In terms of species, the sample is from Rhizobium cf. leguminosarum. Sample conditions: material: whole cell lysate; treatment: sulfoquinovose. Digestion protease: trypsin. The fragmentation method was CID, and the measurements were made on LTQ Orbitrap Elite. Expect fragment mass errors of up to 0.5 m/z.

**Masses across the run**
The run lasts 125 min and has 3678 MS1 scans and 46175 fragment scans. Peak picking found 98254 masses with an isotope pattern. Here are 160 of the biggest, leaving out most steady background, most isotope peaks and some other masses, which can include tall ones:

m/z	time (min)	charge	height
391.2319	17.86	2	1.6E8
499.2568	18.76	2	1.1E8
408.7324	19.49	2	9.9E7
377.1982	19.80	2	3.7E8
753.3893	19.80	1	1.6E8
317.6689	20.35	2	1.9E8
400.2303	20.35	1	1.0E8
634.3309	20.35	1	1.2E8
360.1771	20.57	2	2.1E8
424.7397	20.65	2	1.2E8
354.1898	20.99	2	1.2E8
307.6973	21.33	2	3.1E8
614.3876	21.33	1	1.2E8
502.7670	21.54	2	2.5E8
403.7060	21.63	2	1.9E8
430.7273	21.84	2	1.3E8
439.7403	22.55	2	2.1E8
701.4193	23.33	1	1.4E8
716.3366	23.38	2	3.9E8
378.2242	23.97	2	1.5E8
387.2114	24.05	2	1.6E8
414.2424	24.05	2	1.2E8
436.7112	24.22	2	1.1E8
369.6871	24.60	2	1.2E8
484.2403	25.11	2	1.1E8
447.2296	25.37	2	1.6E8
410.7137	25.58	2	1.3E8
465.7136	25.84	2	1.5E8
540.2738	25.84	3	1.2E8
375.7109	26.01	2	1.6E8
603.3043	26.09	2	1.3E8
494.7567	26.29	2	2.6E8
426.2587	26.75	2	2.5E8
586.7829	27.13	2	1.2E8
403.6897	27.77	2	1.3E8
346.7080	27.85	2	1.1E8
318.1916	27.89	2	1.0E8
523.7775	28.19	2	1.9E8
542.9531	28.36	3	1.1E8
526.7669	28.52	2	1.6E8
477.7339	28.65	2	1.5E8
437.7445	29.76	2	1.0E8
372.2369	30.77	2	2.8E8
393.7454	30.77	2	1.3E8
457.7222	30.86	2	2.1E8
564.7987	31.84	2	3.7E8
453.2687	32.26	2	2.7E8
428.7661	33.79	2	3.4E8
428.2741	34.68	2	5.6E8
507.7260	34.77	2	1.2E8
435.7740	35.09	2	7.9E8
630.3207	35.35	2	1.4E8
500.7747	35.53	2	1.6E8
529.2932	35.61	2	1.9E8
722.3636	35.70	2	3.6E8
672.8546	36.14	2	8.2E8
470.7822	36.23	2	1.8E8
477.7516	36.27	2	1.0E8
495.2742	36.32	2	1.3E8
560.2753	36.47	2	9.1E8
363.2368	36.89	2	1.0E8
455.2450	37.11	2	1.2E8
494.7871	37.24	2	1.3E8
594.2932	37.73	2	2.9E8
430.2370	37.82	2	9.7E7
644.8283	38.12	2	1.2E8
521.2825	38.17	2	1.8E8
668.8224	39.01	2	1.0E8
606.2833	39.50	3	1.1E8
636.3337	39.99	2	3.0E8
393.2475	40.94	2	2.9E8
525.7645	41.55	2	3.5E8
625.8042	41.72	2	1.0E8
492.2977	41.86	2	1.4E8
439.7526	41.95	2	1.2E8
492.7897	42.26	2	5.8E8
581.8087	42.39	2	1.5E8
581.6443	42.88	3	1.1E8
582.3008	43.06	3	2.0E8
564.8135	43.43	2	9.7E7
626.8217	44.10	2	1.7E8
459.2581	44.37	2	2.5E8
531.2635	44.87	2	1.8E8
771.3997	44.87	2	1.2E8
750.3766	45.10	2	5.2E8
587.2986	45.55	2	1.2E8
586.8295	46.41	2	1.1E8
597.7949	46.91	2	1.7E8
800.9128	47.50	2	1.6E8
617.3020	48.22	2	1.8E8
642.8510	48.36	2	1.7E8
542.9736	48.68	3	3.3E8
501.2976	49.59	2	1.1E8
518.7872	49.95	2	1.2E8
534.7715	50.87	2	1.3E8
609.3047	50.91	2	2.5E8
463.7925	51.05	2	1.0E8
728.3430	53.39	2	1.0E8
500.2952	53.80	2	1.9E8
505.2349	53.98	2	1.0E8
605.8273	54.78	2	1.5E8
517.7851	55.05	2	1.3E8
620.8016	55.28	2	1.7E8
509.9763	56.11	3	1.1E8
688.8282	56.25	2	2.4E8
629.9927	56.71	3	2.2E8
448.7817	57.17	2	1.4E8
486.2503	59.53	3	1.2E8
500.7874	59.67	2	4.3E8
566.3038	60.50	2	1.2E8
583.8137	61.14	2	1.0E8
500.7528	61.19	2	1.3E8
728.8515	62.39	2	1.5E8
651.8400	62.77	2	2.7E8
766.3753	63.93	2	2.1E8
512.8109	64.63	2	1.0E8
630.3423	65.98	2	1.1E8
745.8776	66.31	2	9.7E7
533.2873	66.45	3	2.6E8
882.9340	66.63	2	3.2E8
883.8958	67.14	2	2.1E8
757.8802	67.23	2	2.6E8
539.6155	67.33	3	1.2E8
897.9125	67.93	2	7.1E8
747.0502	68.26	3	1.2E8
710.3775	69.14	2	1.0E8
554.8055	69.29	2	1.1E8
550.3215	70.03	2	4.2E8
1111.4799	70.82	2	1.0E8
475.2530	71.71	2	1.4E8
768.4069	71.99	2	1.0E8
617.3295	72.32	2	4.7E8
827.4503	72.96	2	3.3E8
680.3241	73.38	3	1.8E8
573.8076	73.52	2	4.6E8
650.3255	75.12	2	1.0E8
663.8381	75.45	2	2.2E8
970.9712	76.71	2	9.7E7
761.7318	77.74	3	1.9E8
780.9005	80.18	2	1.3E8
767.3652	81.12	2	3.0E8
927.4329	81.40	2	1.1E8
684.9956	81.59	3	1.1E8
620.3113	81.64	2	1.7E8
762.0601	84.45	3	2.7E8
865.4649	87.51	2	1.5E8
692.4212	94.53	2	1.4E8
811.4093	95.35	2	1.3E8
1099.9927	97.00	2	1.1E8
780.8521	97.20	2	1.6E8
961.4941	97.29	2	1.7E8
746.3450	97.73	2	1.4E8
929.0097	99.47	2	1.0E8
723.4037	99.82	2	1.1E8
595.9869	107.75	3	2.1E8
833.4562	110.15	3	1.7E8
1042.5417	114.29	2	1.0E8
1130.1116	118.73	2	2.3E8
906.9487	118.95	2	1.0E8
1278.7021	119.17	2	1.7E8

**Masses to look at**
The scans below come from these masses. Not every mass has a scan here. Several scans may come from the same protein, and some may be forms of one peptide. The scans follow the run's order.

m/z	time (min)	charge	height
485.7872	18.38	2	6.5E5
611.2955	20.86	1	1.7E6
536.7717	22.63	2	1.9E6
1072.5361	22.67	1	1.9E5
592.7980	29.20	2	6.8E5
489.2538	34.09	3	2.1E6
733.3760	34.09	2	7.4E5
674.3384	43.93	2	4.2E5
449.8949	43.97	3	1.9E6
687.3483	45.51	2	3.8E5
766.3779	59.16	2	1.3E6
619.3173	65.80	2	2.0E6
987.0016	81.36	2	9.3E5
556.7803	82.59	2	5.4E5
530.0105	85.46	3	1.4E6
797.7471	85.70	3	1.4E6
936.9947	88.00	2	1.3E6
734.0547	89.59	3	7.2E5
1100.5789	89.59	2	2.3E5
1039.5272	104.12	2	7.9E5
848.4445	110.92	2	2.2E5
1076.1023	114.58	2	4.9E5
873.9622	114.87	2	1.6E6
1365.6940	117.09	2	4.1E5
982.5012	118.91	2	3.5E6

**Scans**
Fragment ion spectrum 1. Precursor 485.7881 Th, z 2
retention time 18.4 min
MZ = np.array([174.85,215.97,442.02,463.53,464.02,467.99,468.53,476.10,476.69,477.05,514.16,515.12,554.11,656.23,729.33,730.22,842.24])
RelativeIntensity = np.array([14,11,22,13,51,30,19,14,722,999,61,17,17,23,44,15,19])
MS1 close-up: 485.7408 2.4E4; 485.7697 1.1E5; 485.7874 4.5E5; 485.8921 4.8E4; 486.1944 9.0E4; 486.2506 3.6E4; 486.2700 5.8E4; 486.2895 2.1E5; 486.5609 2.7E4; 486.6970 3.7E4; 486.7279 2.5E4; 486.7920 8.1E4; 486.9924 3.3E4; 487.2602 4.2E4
Peptide: QLSKPIER (confidence 0.65)
Annotation:
| m/z | ion |
|---|---|
| 174.85 | y1 |
| 477.05 | prec-H2O²⁺ |
| 514.16 | y4 |
| 515.12 | y4 M+1 |
| 554.11 | b5 |
| 729.33 | y6 |
| 730.22 | y6 M+1 |

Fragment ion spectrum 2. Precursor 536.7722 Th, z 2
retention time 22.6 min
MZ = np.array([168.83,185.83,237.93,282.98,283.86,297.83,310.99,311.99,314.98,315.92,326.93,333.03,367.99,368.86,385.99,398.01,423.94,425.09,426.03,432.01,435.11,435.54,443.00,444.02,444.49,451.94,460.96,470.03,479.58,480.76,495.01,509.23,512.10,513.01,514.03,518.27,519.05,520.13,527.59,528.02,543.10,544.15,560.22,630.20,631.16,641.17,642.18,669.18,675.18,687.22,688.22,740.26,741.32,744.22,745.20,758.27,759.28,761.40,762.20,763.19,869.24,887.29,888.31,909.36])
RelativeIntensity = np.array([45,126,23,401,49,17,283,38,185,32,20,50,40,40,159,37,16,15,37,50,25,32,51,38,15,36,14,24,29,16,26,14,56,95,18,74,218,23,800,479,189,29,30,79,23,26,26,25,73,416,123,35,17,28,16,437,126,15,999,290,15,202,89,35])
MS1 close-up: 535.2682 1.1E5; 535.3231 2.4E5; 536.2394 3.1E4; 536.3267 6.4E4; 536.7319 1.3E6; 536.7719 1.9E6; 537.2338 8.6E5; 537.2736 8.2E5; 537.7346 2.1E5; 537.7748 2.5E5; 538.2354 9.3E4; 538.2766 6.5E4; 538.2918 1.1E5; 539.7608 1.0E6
Peptide: NAEAGSPLSAR (confidence 0.99)
Annotation:
| m/z | ion |
|---|---|
| 168.83 | b2-NH3 |
| 185.83 | b2 |
| 314.98 | b3 |
| 333.03 | y3 |
| 367.99 | b4-H2O |
| 385.99 | b4 |
| 426.03 | b5-NH3 |
| 443.00 | b5 |
| 479.58 | y10²⁺ |
| 512.10 | b6-H2O |
| 513.01 | b6-NH3 |
| 514.03 | b6-NH3 M+1 |
| 527.59 | prec-H2O²⁺ |
| 543.10 | y5 |
| 544.15 | y5 M+1 |
| 630.20 | y6 |
| 631.16 | y6 M+1 |
| 669.18 | y7-H2O |
| 687.22 | y7 |
| 688.22 | y7 M+1 |
| 758.27 | y8 |
| 759.28 | y8 M+1 |
| 887.29 | y9 |
| 888.31 | y9 M+1 |

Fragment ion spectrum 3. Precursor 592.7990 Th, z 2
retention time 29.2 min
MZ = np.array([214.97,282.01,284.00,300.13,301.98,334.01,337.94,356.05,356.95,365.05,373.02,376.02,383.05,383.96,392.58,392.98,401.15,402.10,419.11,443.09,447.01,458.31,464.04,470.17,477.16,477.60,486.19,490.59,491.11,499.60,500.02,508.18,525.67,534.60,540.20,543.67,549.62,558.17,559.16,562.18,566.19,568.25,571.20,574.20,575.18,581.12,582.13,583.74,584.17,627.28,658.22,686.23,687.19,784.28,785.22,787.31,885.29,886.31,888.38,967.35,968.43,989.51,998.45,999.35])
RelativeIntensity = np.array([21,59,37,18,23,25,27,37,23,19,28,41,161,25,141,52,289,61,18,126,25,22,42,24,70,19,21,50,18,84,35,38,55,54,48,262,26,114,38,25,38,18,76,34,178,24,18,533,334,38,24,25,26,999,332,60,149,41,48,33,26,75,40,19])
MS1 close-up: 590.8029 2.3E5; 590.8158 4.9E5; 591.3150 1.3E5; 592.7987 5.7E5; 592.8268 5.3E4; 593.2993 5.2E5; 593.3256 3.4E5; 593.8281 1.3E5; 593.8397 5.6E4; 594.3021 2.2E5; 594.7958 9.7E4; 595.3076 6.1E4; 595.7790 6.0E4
Peptide: VSLTPEPNGDR (confidence 0.99)
Annotation:
| m/z | ion |
|---|---|
| 282.01 | b3-H2O |
| 300.13 | b3 |
| 383.05 | b4-H2O |
| 383.96 | b4-H2O M+1 |
| 392.58 | y7²⁺ |
| 401.15 | b4 |
| 402.10 | b4 M+1 |
| 443.09 | y4-H2O or y8²⁺ |
| 499.60 | y9²⁺ |
| 540.20 | y5-H2O |
| 543.67 | y10²⁺ |
| 558.17 | y5 |
| 559.16 | y5 M+1 |
| 583.74 | prec-H2O²⁺ |
| 627.28 | b6 |
| 687.19 | y6 |
| 784.28 | y7 |
| 785.22 | y7 M+1 |
| 885.29 | y8 |
| 886.31 | y8 M+1 |
| 998.45 | y9 |
| 999.35 | y9 M+1 |

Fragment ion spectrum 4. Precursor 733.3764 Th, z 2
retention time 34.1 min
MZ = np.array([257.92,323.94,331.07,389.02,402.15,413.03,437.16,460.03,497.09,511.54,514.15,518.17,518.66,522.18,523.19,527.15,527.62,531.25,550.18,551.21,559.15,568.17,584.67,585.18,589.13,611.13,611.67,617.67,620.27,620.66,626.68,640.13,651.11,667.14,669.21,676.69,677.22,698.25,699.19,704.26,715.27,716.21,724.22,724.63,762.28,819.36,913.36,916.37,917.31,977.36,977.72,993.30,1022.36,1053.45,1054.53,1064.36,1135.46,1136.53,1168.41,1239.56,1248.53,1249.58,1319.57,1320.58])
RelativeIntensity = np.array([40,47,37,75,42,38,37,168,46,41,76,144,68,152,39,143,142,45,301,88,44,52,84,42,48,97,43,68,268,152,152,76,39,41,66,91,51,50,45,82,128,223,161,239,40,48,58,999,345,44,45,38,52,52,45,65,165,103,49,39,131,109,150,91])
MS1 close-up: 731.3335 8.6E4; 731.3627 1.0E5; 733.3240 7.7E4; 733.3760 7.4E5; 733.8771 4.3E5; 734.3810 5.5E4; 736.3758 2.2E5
Peptide: LLADHPDC[+57.0215]AAALAK (confidence 0.99)
Annotation:
| m/z | ion |
|---|---|
| 331.07 | y3 |
| 402.15 | y4 |
| 518.17 | y10-H2O²⁺ |
| 522.18 | a5 |
| 527.15 | y10²⁺ or y6-NH3 |
| 550.18 | b5 |
| 551.21 | b5 M+1 |
| 584.67 | y11²⁺ |
| 620.27 | y12²⁺ |
| 676.69 | y13²⁺ |
| 704.26 | y7 |
| 724.63 | prec-H2O²⁺ |
| 762.28 | b7 |
| 819.36 | y8 |
| 916.37 | y9 |
| 917.31 | y9 M+1 |
| 993.30 | b9 |
| 1053.45 | y10 |
| 1064.36 | b10 |
| 1135.46 | b11 |
| 1136.53 | b11 M+1 |
| 1168.41 | y11 |
| 1239.56 | y12 |
| 1248.53 | b12 |
| 1249.58 | b12 M+1 |
| 1319.57 | b13 |
| 1320.58 | b13 M+1 |

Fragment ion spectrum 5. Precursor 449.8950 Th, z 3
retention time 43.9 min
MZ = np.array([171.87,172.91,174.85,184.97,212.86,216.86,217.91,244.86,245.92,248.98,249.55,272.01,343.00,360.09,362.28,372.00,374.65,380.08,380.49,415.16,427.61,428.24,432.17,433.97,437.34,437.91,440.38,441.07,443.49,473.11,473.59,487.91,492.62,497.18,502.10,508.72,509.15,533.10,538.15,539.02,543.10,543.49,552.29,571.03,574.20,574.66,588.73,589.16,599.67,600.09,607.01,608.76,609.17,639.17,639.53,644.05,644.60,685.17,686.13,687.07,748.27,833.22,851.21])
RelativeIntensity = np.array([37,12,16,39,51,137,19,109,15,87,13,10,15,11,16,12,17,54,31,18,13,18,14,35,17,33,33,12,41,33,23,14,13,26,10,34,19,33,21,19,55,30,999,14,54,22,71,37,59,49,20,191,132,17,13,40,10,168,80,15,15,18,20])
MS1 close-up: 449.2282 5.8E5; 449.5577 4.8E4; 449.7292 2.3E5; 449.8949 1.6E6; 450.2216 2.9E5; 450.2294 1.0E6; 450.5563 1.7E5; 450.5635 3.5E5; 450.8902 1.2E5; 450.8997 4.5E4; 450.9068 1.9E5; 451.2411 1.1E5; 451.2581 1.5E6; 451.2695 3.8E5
Peptide: MLSAADFDPKPR (confidence 0.99)
Annotation:
| m/z | ion |
|---|---|
| 244.86 | b2 |
| 248.98 | y4²⁺ |
| 380.49 | y6²⁺ |
| 437.91 | y7²⁺ |
| 497.18 | y4 |
| 508.72 | y9²⁺ |
| 552.29 | y10²⁺ |
| 589.16 | b6 |
| 608.76 | y11²⁺ |

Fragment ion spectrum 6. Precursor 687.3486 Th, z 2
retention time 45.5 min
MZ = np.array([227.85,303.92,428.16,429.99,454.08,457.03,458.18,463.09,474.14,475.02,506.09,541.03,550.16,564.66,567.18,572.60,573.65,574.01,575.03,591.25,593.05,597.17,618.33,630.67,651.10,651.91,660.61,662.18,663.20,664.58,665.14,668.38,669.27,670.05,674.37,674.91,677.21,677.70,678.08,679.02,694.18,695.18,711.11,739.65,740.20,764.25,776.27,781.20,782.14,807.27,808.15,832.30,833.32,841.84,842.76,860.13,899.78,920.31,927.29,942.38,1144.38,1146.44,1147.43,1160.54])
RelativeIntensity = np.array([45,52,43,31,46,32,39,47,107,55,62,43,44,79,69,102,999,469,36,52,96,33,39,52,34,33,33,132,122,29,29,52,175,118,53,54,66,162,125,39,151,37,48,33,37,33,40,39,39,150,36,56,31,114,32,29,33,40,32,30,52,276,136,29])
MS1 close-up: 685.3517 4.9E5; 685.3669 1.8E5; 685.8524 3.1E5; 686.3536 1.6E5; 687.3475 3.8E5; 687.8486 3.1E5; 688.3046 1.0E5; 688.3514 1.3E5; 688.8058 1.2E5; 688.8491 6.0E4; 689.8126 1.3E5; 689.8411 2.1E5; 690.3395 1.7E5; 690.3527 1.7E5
Peptide: INPEILTSSDER (confidence 0.99)
Annotation:
| m/z | ion |
|---|---|
| 303.92 | y2 |
| 454.08 | b4 |
| 506.09 | y4 |
| 550.16 | b5-NH3 |
| 567.18 | b5 |
| 573.65 | y10²⁺ |
| 593.05 | y5 |
| 630.67 | y11²⁺ |
| 662.18 | b6-H2O |
| 677.21 | y6-NH3 |
| 678.08 | prec-H2O²⁺ |
| 694.18 | y6 |
| 695.18 | y6 M+1 |
| 764.25 | b7-NH3 |
| 807.27 | y7 |
| 808.15 | y7 M+1 |
| 920.31 | y8 |
| 1146.44 | y10 |
| 1147.43 | y10 M+1 |

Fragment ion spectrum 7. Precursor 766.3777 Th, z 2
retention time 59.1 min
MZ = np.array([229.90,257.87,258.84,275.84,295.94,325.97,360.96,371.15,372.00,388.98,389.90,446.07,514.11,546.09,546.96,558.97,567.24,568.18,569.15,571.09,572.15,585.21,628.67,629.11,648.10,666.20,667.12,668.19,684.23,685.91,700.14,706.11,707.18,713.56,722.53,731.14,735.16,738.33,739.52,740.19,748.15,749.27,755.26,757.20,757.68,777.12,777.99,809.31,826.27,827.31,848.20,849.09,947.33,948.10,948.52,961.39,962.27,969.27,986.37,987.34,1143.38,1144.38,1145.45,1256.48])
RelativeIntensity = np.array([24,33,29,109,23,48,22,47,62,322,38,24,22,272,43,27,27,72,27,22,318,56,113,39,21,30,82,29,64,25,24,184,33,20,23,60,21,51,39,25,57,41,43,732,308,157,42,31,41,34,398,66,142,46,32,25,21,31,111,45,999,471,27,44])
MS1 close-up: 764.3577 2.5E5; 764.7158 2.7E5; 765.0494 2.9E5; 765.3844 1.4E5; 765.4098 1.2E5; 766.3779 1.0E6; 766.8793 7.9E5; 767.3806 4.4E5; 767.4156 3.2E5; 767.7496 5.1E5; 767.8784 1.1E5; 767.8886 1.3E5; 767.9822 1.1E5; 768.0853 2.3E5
Peptide: QFIPVVAAC[+57.0215]PGC[+57.0215]GR (confidence 0.99)
Annotation:
| m/z | ion |
|---|---|
| 275.84 | b2 |
| 371.15 | b3-H2O |
| 372.00 | b3-NH3 |
| 388.98 | b3 or y7²⁺ |
| 546.09 | y5 |
| 546.96 | y5 M+1 |
| 567.24 | b5-H2O |
| 568.18 | b5-NH3 |
| 569.15 | b5-NH3 M+1 |
| 572.15 | y11²⁺ |
| 585.21 | b5 |
| 628.67 | y12²⁺ |
| 666.20 | b6-H2O |
| 667.12 | b6-NH3 |
| 668.19 | b6-NH3 M+1 |
| 684.23 | b6 |
| 706.11 | y6 |
| 707.18 | y6 M+1 |
| 738.33 | b7-NH3 |
| 755.26 | b7 |
| 757.20 | prec-H2O²⁺ |
| 777.12 | y7 |
| 777.99 | y7 M+1 |
| 809.31 | b8-NH3 |
| 826.27 | b8 |
| 848.20 | y8 |
| 849.09 | y8 M+1 |
| 947.33 | y9 |
| 969.27 | b9-NH3 |
| 986.37 | b9 |
| 987.34 | b9 M+1 |
| 1143.38 | y11 |
| 1144.38 | y11 M+1 |
| 1256.48 | y12 |

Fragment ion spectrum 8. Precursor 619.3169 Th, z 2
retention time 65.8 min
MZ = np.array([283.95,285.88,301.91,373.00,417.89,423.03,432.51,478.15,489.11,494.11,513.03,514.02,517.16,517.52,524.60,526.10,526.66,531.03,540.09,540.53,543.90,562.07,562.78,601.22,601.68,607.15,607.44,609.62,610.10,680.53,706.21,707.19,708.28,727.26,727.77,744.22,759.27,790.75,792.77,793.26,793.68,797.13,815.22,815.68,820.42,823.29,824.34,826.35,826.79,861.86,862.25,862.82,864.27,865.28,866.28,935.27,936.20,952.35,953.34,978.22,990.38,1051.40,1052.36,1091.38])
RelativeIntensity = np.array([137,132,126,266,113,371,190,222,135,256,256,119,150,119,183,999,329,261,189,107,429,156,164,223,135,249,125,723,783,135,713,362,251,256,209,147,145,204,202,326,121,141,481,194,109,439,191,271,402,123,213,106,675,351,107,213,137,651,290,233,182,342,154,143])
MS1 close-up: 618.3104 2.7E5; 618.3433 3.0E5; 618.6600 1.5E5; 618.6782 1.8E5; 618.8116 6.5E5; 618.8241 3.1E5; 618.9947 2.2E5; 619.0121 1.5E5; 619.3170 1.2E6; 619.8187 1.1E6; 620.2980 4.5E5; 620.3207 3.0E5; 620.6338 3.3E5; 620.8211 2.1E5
Peptide: GEVEDTLAYLK (confidence 0.99)
Annotation:
| m/z | ion |
|---|---|
| 285.88 | b3 |
| 423.03 | y3 |
| 494.11 | y4 |
| 526.10 | y9²⁺ |
| 607.15 | y5 |
| 610.10 | prec-H2O²⁺ |
| 708.28 | y6 |
| 744.22 | b7 |
| 797.13 | b8-H2O |
| 815.22 | b8 |
| 823.29 | y7 |
| 824.34 | y7 M+1 |
| 935.27 | y8-NH3 |
| 936.20 | y8-NH3 M+1 |
| 952.35 | y8 |
| 953.34 | y8 M+1 |
| 978.22 | b9 |
| 1051.40 | y9 |
| 1052.36 | y9 M+1 |
| 1091.38 | b10 |

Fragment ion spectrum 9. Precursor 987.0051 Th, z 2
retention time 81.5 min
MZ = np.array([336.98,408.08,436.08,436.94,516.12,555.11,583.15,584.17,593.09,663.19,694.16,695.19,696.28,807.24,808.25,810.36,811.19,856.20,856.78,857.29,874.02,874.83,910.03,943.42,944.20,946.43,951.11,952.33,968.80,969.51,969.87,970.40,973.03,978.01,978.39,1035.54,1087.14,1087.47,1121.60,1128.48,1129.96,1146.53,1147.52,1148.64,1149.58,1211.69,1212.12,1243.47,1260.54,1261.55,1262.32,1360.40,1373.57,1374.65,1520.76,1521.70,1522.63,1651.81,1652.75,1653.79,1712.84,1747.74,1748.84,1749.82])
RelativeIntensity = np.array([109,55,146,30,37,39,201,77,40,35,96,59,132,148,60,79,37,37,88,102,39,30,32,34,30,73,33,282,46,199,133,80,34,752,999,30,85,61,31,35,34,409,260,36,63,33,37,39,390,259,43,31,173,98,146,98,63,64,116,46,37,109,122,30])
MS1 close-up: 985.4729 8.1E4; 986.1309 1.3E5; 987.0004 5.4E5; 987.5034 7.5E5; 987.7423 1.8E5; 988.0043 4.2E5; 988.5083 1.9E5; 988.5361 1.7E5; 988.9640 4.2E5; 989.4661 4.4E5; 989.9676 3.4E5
Against scan 6, the neutral mass is about 599.31 Da heavier. Shared peaks include scan 6's y5, y6, y7 and y10.
Peptide: QPQVFINPEILTSSDER (confidence 0.99)
Annotation:
| m/z | ion |
|---|---|
| 336.98 | b3-NH3 |
| 436.08 | b4-NH3 |
| 436.94 | b4-NH3 M+1 |
| 516.12 | y9-H2O²⁺ |
| 583.15 | b5-NH3 |
| 584.17 | b5-NH3 M+1 |
| 593.09 | y5 |
| 694.16 | y6 |
| 696.28 | b6-NH3 |
| 807.24 | y7 |
| 808.25 | y7 M+1 |
| 978.01 | prec-H2O²⁺ |
| 1035.54 | b9-H2O |
| 1128.48 | y10-H2O |
| 1146.53 | y10 |
| 1147.52 | y10 M+1 |
| 1149.58 | b10-NH3 |
| 1243.47 | y11-NH3 |
| 1260.54 | y11 |
| 1373.57 | y12 |
| 1374.65 | y12 M+1 |
| 1520.76 | y13 |
| 1521.70 | y13 M+1 |
| 1651.81 | b15-H2O |
| 1652.75 | b15-NH3 |
| 1653.79 | b15-NH3 M+1 |
| 1747.74 | y15 |
| 1748.84 | y15 M+1 |

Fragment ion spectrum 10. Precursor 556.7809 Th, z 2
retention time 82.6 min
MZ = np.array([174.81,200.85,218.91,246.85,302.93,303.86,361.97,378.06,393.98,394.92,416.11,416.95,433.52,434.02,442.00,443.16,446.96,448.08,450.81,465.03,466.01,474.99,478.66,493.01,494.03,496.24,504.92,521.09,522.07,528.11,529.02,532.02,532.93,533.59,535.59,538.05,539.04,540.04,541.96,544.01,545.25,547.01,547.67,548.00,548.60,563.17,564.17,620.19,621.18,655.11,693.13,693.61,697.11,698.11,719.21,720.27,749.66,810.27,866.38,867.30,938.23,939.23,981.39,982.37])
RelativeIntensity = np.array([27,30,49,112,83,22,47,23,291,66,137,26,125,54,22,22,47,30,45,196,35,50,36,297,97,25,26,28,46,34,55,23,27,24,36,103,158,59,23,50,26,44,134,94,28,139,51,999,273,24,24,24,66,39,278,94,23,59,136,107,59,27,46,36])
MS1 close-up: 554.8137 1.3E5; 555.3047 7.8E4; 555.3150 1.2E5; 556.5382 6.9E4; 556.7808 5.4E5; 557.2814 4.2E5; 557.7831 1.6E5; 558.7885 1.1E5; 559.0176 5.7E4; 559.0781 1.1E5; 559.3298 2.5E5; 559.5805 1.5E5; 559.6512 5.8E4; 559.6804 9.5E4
Peptide: MDFVGFLQR (confidence 0.99)
Annotation:
| m/z | ion |
|---|---|
| 218.91 | a2 |
| 246.85 | b2 |
| 302.93 | y2 |
| 393.98 | b3 |
| 394.92 | b3 M+1 |
| 416.11 | y3 |
| 416.95 | y3 M+1 |
| 433.52 | y7²⁺ |
| 465.03 | a4 |
| 474.99 | b4-H2O |
| 493.01 | b4 |
| 494.03 | b4 M+1 |
| 522.07 | a5 |
| 532.02 | b5-H2O |
| 547.67 | prec-H2O²⁺ |
| 563.17 | y4 |
| 564.17 | y4 M+1 |
| 620.19 | y5 |
| 621.18 | y5 M+1 |
| 697.11 | b6 |
| 698.11 | b6 M+1 |
| 719.21 | y6 |
| 720.27 | y6 M+1 |
| 810.27 | b7 |
| 866.38 | y7 |
| 938.23 | b8 |
| 939.23 | b8 M+1 |
| 981.39 | y8 |
| 982.37 | y8 M+1 |

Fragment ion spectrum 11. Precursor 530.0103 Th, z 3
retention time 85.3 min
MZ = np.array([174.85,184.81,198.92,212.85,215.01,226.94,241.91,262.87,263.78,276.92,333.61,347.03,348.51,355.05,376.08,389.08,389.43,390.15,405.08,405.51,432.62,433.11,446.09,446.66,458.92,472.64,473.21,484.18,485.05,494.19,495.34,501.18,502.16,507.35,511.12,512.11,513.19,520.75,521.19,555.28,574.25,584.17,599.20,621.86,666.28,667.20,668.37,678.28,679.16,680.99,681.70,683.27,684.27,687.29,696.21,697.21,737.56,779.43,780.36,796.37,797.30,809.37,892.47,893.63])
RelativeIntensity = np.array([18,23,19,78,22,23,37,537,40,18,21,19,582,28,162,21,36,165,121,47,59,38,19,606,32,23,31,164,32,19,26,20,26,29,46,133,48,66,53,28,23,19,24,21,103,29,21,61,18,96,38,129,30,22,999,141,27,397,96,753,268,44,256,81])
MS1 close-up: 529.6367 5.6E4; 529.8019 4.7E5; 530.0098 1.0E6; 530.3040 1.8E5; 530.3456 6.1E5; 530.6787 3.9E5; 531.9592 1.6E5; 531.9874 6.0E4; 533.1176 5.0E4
Peptide: TIKPLIILPDPVLR (confidence 0.99)
Annotation:
| m/z | ion |
|---|---|
| 215.01 | b2 |
| 333.61 | b6²⁺ |
| 348.51 | y6²⁺ |
| 390.15 | b7²⁺ |
| 405.08 | y7²⁺ |
| 446.66 | b8²⁺ |
| 484.18 | y4 |
| 485.05 | y4 M+1 |
| 495.34 | b9²⁺ |
| 599.20 | y5 |
| 666.28 | b6 |
| 667.20 | b6 M+1 |
| 687.29 | y12²⁺ |
| 696.21 | y6 |
| 697.21 | y6 M+1 |
| 779.43 | b7 |
| 780.36 | b7 M+1 |
| 809.37 | y7 |
| 892.47 | b8 |
| 893.63 | b8 M+1 |

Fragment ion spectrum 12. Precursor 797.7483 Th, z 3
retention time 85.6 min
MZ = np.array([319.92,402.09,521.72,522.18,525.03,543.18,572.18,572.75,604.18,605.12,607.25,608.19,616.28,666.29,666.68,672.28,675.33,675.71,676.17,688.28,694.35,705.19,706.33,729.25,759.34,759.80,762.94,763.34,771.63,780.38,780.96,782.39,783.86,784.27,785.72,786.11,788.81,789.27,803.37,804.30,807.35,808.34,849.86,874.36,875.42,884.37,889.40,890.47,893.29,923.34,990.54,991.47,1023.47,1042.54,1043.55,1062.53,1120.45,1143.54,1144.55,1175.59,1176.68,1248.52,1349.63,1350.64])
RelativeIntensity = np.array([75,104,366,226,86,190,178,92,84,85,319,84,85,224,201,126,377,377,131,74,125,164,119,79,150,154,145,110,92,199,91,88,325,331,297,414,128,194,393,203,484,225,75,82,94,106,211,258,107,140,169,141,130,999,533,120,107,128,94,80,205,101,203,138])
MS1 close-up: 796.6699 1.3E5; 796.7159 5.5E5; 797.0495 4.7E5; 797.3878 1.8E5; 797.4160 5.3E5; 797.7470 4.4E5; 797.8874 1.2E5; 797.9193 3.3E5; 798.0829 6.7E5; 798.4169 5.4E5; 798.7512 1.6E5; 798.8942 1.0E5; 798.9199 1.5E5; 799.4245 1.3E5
Peptide: HADIGISLPGTGETPAAPVFIDGR (confidence 0.90)
Annotation:
| m/z | ion |
|---|---|
| 521.72 | y10²⁺ |
| 607.25 | y5 or b6 |
| 666.29 | a7 or b14-H2O²⁺ |
| 675.33 | b14²⁺ |
| 688.28 | y6-H2O |
| 694.35 | b7 |
| 706.33 | y6 |
| 759.80 | b16²⁺ |
| 783.86 | y16-H2O²⁺ |
| 786.11 | b17-H2O²⁺ |
| 789.27 | b8-H2O |
| 803.37 | y7 |
| 804.30 | y7 M+1 |
| 807.35 | b8 |
| 808.34 | b8 M+1 |
| 849.86 | y17²⁺ |
| 874.36 | y8 |
| 893.29 | y18²⁺ or b19²⁺ |
| 1023.47 | b21²⁺ |
| 1042.54 | y10 |
| 1043.55 | y10 M+1 |
| 1062.53 | b11 |
| 1143.54 | y11 |
| 1144.55 | y11 M+1 |
| 1248.52 | b13 |
| 1349.63 | b14 |
| 1350.64 | b14 M+1 |

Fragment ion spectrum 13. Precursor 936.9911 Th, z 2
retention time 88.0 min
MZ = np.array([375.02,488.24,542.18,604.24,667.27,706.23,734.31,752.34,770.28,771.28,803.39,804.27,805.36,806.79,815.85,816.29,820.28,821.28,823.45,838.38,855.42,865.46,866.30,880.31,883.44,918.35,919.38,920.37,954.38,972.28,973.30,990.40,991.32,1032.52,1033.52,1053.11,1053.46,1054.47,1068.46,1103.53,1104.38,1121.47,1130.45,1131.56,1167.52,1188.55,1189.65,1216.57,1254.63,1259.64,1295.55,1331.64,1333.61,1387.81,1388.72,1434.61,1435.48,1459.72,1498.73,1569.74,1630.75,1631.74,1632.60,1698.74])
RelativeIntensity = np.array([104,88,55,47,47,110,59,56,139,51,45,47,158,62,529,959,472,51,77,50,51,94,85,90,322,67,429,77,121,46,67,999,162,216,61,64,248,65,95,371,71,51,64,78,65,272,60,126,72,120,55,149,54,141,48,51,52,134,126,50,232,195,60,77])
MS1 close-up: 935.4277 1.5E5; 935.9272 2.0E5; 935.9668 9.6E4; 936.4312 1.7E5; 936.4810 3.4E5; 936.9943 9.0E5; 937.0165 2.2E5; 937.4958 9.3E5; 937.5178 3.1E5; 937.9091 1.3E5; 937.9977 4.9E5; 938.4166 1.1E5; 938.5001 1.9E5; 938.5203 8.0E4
Peptide: VSQVQDLIAVNSMLAER (confidence 0.99)
Annotation:
| m/z | ion |
|---|---|
| 375.02 | y3 |
| 488.24 | y4 |
| 542.18 | b5 |
| 706.23 | y6 |
| 752.34 | b7-H2O |
| 770.28 | b7 |
| 771.28 | b7 M+1 |
| 803.39 | y7-NH3 |
| 820.28 | y7 |
| 821.28 | y7 M+1 |
| 855.42 | a8 |
| 865.46 | b8-H2O |
| 883.44 | b8 |
| 919.38 | y8 |
| 920.37 | y8 M+1 |
| 954.38 | b9 |
| 973.30 | y9-NH3 |
| 990.40 | y9 |
| 991.32 | y9 M+1 |
| 1053.46 | b10 |
| 1054.47 | b10 M+1 |
| 1103.53 | y10 |
| 1104.38 | y10 M+1 |
| 1167.52 | b11 |
| 1216.57 | y11 |
| 1254.63 | b12 |
| 1331.64 | y12 |
| 1459.72 | y13 |
| 1498.73 | b14 |
| 1569.74 | b15 |
| 1698.74 | b16 |

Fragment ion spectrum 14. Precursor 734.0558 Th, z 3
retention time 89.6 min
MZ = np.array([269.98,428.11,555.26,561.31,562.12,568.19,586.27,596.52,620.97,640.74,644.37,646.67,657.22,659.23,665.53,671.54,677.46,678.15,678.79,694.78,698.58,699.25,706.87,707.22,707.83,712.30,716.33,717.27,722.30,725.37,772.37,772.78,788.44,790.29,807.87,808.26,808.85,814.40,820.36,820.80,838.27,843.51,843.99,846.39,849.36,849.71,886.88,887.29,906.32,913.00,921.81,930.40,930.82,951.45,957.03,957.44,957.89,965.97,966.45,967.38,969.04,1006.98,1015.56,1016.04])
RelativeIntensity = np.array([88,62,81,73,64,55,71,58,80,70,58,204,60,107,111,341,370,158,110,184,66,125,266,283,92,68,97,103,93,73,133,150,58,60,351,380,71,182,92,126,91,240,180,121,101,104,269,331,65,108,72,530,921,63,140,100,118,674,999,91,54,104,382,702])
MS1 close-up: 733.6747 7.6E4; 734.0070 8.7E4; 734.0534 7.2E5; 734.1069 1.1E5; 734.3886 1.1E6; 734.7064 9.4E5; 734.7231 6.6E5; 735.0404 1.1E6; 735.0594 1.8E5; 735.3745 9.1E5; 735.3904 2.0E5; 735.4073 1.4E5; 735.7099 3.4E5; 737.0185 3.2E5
Peptide: GIVASSAAMGFVLQHGIGDTIR (confidence 0.99)
Annotation:
| m/z | ion |
|---|---|
| 428.11 | b5 |
| 561.31 | y5 |
| 568.19 | b7-H2O |
| 586.27 | b7 |
| 620.97 | y18³⁺ |
| 677.46 | y20³⁺ |
| 678.79 | y12²⁺ |
| 707.22 | y13²⁺ |
| 772.78 | y14²⁺ |
| 788.44 | b9 |
| 808.26 | y15²⁺ |
| 820.80 | b17²⁺ |
| 843.51 | y16²⁺ |
| 849.36 | b18²⁺ |
| 887.29 | y17²⁺ |
| 906.32 | b19²⁺ |
| 930.82 | y18²⁺ |
| 957.03 | b20²⁺ or y19-H2O²⁺ |
| 966.45 | y19²⁺ |
| 1015.56 | y20²⁺ |

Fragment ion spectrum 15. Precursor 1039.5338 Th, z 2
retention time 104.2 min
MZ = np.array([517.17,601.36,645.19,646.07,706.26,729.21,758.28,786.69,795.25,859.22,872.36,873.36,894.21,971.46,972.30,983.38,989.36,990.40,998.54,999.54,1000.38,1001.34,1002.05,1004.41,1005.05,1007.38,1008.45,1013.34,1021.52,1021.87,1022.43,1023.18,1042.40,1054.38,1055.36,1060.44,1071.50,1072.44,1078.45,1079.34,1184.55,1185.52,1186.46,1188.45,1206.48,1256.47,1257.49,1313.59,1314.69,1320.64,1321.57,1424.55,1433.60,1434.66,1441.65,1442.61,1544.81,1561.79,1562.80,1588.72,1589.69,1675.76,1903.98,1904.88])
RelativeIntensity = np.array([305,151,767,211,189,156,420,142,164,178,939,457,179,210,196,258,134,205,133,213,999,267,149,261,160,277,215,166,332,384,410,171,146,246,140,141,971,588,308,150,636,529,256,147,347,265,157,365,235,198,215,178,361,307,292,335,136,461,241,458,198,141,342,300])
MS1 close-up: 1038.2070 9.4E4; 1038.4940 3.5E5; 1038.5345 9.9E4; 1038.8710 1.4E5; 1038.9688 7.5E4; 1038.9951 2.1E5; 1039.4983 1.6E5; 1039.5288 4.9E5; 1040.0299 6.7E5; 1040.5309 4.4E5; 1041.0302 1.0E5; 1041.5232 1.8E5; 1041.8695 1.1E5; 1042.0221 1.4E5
Peptide: TTSTVFQELAQNIQNDIR (confidence 0.90)
Annotation:
| m/z | ion |
|---|---|
| 517.17 | y4 |
| 645.19 | y5 |
| 646.07 | y5 M+1 |
| 758.28 | y6 |
| 872.36 | y7 |
| 873.36 | y7 M+1 |
| 894.21 | b8 |
| 983.38 | y8-NH3 |
| 989.36 | b9-H2O |
| 990.40 | b9-NH3 |
| 1000.38 | y8 |
| 1001.34 | y8 M+1 |
| 1007.38 | b9 |
| 1008.45 | b9 M+1 |
| 1054.38 | y9-NH3 |
| 1055.36 | y9-NH3 M+1 |
| 1060.44 | b10-H2O |
| 1071.50 | y9 |
| 1072.44 | y9 M+1 |
| 1078.45 | b10 |
| 1079.34 | b10 M+1 |
| 1184.55 | y10 |
| 1185.52 | y10 M+1 |
| 1188.45 | b11-H2O |
| 1206.48 | b11 |
| 1313.59 | y11 |
| 1314.69 | y11 M+1 |
| 1320.64 | b12 |
| 1424.55 | y12-NH3 |
| 1433.60 | b13 |
| 1434.66 | b13 M+1 |
| 1441.65 | y12 |
| 1561.79 | b14 |
| 1562.80 | b14 M+1 |
| 1588.72 | y13 |
| 1589.69 | y13 M+1 |
| 1675.76 | b15 |
| 1903.98 | b17 |
| 1904.88 | b17 M+1 |

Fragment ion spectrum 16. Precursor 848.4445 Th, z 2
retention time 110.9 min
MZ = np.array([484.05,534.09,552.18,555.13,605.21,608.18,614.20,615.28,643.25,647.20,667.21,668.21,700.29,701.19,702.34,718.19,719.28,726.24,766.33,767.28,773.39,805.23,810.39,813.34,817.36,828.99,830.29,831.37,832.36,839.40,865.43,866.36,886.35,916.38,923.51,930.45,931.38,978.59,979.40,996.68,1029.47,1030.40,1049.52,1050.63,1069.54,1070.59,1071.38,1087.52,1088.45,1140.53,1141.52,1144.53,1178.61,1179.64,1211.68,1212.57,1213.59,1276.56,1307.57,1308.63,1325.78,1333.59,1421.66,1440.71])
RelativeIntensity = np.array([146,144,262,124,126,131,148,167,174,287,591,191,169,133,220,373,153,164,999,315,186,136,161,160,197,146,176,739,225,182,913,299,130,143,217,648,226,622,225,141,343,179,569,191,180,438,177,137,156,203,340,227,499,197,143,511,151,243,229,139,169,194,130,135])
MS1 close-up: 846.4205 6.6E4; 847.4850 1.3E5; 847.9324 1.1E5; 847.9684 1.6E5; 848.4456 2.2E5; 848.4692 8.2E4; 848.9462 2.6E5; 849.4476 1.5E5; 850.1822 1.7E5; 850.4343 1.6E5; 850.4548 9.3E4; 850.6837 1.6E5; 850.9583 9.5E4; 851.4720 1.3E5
Peptide: IAADFEALVVDYIEK (confidence 0.99)
Annotation:
| m/z | ion |
|---|---|
| 552.18 | y4 |
| 647.20 | b6 |
| 667.21 | y5 |
| 668.21 | y5 M+1 |
| 700.29 | b7-H2O |
| 718.19 | b7 |
| 719.28 | b7 M+1 |
| 766.33 | y6 |
| 767.28 | y6 M+1 |
| 813.34 | b8-H2O |
| 831.37 | b8 |
| 832.36 | b8 M+1 |
| 839.40 | prec-H2O²⁺ |
| 865.43 | y7 |
| 866.36 | y7 M+1 |
| 930.45 | b9 |
| 931.38 | b9 M+1 |
| 978.59 | y8 |
| 979.40 | y8 M+1 |
| 1029.47 | b10 |
| 1030.40 | b10 M+1 |
| 1049.52 | y9 |
| 1050.63 | y9 M+1 |
| 1144.53 | b11 |
| 1178.61 | y10 |
| 1179.64 | y10 M+1 |
| 1307.57 | b12 |
| 1325.78 | y11 |
| 1440.71 | y12 |

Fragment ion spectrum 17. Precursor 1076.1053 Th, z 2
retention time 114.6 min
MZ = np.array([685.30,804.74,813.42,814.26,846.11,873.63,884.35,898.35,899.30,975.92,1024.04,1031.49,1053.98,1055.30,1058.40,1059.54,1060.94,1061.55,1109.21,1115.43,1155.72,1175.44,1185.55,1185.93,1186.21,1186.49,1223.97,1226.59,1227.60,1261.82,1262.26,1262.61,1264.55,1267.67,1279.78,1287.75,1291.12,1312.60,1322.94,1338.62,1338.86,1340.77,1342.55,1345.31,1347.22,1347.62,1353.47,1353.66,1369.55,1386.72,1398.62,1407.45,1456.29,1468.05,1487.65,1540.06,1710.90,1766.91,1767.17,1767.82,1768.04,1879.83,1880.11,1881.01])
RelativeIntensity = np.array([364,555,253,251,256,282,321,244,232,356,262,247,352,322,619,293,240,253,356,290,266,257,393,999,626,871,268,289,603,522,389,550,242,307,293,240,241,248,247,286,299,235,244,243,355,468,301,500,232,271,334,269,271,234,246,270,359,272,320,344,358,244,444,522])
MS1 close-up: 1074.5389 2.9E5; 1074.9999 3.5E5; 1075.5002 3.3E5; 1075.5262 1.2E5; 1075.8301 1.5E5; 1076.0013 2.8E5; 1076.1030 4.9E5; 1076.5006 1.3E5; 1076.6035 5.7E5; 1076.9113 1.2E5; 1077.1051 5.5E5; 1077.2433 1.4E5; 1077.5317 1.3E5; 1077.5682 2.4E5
Peptide: EAIVQSALLSAALAEEIGLPR (confidence 0.90)
Annotation:
| m/z | ion |
|---|---|
| 813.42 | y7 |
| 884.35 | y8 |
| 975.92 | y19²⁺ |
| 1226.59 | y12 |
| 1267.67 | b13 |
| 1338.86 | b14 |
| 1468.05 | b15 |
| 1767.17 | b18 |
| 1880.11 | b19 |
| 1881.01 | b19 M+1 |

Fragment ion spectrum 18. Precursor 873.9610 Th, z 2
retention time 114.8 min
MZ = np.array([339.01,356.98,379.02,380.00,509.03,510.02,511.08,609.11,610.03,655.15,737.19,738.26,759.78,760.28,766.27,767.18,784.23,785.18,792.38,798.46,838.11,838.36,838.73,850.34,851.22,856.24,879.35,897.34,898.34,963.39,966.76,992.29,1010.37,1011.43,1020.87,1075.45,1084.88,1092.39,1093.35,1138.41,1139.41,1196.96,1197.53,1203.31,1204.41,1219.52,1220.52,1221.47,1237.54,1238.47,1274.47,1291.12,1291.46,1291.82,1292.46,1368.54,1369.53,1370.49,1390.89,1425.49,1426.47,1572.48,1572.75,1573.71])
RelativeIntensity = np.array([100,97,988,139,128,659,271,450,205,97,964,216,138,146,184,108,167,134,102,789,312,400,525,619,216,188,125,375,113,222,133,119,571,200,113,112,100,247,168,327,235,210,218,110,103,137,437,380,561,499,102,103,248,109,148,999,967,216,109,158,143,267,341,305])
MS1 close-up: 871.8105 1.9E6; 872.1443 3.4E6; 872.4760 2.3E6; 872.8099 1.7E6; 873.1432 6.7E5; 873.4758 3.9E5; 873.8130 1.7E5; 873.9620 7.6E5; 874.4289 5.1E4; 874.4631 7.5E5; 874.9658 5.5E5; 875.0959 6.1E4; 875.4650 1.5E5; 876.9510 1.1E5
Peptide: EVQVAQEILQVMGFR (confidence 0.99)
Annotation:
| m/z | ion |
|---|---|
| 339.01 | b3-H2O |
| 356.98 | b3 |
| 379.02 | y3 |
| 380.00 | y3 M+1 |
| 509.03 | b5-H2O |
| 510.02 | y4 |
| 511.08 | y4 M+1 |
| 609.11 | y5 |
| 610.03 | y5 M+1 |
| 655.15 | b6 |
| 737.19 | y6 |
| 738.26 | y6 M+1 |
| 760.28 | y13²⁺ |
| 766.27 | b7-H2O |
| 784.23 | b7 |
| 850.34 | y7 |
| 851.22 | y7 M+1 |
| 879.35 | b8-H2O |
| 897.34 | b8 |
| 898.34 | b8 M+1 |
| 963.39 | y8 |
| 992.29 | b9-H2O |
| 1010.37 | b9 |
| 1011.43 | b9 M+1 |
| 1092.39 | y9 |
| 1093.35 | y9 M+1 |
| 1138.41 | b10 |
| 1139.41 | b10 M+1 |
| 1219.52 | b11-H2O |
| 1220.52 | y10 |
| 1221.47 | y10 M+1 |
| 1237.54 | b11 |
| 1238.47 | b11 M+1 |
| 1274.47 | y11-NH3 |
| 1291.46 | y11 |
| 1368.54 | b12 |
| 1369.53 | b12 M+1 |
| 1425.49 | b13 |
| 1426.47 | b13 M+1 |
| 1572.75 | b14 |
| 1573.71 | b14 M+1 |

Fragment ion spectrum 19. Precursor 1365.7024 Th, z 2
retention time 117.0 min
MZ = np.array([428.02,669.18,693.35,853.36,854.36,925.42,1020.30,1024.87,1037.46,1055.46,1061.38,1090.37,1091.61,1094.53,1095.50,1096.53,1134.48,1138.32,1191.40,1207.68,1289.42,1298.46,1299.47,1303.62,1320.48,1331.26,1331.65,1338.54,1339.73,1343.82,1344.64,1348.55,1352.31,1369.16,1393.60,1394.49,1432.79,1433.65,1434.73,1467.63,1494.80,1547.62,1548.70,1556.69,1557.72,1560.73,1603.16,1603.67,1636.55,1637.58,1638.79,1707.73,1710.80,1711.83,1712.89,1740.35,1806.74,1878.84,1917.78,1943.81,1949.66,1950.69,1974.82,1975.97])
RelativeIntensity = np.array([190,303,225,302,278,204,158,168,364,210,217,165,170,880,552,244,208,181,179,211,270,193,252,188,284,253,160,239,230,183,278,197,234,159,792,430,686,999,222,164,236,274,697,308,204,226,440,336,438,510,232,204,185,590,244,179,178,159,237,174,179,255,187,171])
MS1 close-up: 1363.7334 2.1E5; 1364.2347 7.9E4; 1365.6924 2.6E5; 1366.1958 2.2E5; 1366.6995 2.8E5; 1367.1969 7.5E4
Peptide: LADDMLETMYDAPGIGLAAIQIGVPR (confidence 0.90)
Annotation:
| m/z | ion |
|---|---|
| 428.02 | y4 |
| 669.18 | y6 |
| 853.36 | y8 |
| 1020.30 | b9 |
| 1037.46 | y10 |
| 1094.53 | y11 |
| 1095.50 | y11 M+1 |
| 1207.68 | y12 |
| 1298.46 | b11 |
| 1344.64 | y14-NH3 |
| 1432.79 | y15 |
| 1547.62 | y16 |
| 1636.55 | b15 |
| 1637.58 | b15 M+1 |
| 1710.80 | y17 |
| 1806.74 | b17 |

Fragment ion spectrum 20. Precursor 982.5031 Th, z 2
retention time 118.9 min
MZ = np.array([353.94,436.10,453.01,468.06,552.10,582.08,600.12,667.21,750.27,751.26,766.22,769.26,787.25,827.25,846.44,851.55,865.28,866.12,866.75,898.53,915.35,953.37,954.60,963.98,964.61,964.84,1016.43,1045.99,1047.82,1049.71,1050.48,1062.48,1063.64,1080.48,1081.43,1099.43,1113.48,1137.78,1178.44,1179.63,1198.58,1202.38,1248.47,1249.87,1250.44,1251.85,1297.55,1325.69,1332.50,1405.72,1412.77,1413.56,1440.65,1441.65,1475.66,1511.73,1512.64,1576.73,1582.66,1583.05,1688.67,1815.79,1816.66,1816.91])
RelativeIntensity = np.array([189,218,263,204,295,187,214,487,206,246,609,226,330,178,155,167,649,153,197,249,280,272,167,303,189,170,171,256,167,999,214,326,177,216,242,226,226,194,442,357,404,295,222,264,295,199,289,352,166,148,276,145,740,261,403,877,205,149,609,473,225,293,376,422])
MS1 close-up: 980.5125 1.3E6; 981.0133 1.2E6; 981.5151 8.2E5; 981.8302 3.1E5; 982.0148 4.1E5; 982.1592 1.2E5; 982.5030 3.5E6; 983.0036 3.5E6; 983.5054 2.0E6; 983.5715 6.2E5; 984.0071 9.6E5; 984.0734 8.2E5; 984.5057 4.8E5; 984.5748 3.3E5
Compared with scan 16, the neutral mass is about 268.12 Da heavier. The peaks in common include scan 16's y4, y5, y6, y7, y9, y10, y11 and y12. Moved by the same mass: scan 16's b6 to 915.35 (b9 here), b8 to 1099.43 (b11 here), b9 to 1198.58 (b12 here), b10 to 1297.55 (b13 here), b11 to 1412.77 (b14 here).
Peptide: GPNIAADFEALVVDYIEK (confidence 0.99)
Annotation:
| m/z | ion |
|---|---|
| 436.10 | b5-NH3 |
| 453.01 | b5 |
| 552.10 | y4 |
| 667.21 | y5 |
| 766.22 | y6 |
| 769.26 | b8-NH3 |
| 865.28 | y7 |
| 866.12 | y7 M+1 |
| 915.35 | b9 |
| 1049.71 | y9 |
| 1081.43 | b11-H2O |
| 1099.43 | b11 |
| 1178.44 | y10 |
| 1179.63 | y10 M+1 |
| 1198.58 | b12 |
| 1297.55 | b13 |
| 1325.69 | y11 |
| 1412.77 | b14 |
| 1440.65 | y12 |
| 1441.65 | y12 M+1 |
| 1511.73 | y13 |
| 1512.64 | y13 M+1 |
| 1582.66 | y14 |
| 1688.67 | b16 |

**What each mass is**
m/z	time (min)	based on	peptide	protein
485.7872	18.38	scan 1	QLSKPIER (uncertain)	def, if the peptide is right
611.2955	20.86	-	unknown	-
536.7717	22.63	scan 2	NAEAGSPLSAR	a variant or close relative of ispG
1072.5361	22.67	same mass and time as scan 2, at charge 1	NAEAGSPLSAR	a variant or close relative of ispG
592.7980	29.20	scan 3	VSLTPEPNGDR	ispG
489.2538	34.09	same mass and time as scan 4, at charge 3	LLADHPDC[+57.0215]AAALAK	ispG
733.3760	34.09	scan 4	LLADHPDC[+57.0215]AAALAK	ispG
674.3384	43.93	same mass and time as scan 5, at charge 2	MLSAADFDPKPR	a variant or close relative of ispG
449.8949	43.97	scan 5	MLSAADFDPKPR	a variant or close relative of ispG
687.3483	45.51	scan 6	INPEILTSSDER	def
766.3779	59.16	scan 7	QFIPVVAAC[+57.0215]PGC[+57.0215]GR	ispG
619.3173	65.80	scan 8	GEVEDTLAYLK	Glycosyl transferase family 28 C-terminal domain-containing protein (A0A154I9A9)
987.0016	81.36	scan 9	QPQVFINPEILTSSDER	def
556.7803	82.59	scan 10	MDFVGFLQR	Glycosyl transferase family 28 C-terminal domain-containing protein (A0A154I9A9)
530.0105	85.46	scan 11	TIKPLIILPDPVLR	def
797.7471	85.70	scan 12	HADIGISLPGTGETPAAPVFIDGR	a variant or close relative of ispG
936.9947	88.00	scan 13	VSQVQDLIAVNSMLAER	ispG
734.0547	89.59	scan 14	GIVASSAAMGFVLQHGIGDTIR	ispG
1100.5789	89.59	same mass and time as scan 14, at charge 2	GIVASSAAMGFVLQHGIGDTIR	ispG
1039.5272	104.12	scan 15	TTSTVFQELAQNIQNDIR	ispG
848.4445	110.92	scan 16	IAADFEALVVDYIEK	ispG
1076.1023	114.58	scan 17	EAIVQSALLSAALAEEIGLPR	ispG
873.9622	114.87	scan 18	EVQVAQEILQVMGFR	ispG
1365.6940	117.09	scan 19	LADDMLETMYDAPGIGLAAIQIGVPR	def
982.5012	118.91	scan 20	GPNIAADFEALVVDYIEK	ispG

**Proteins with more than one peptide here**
- Scans 2, 3, 4, 5, 7, 12, 13, 14, 15, 16, 17, 18 and 20: 13 peptides of 4-hydroxy-3-methylbut-2-en-1-yl diphosphate synthase (flavodoxin) (ispG, B5ZUA0, Rhizobium leguminosarum) or of its close relatives.
- Scans 6, 9, 11 and 19: 4 peptides of Peptide deformylase (def, A0A1S9GYG5, Rhizobium laguerreae). These scans cover residues 2-15, 31-56 and 71-87 of its 171 residues. Scan 1 may belong here too.
- Scans 8 and 10: 2 peptides of Glycosyl transferase family 28 C-terminal domain-containing protein (A4A59_32605, A0A154I9A9, Rhizobium leguminosarum). These scans cover residues 119-129 and 194-202 of its 402 residues.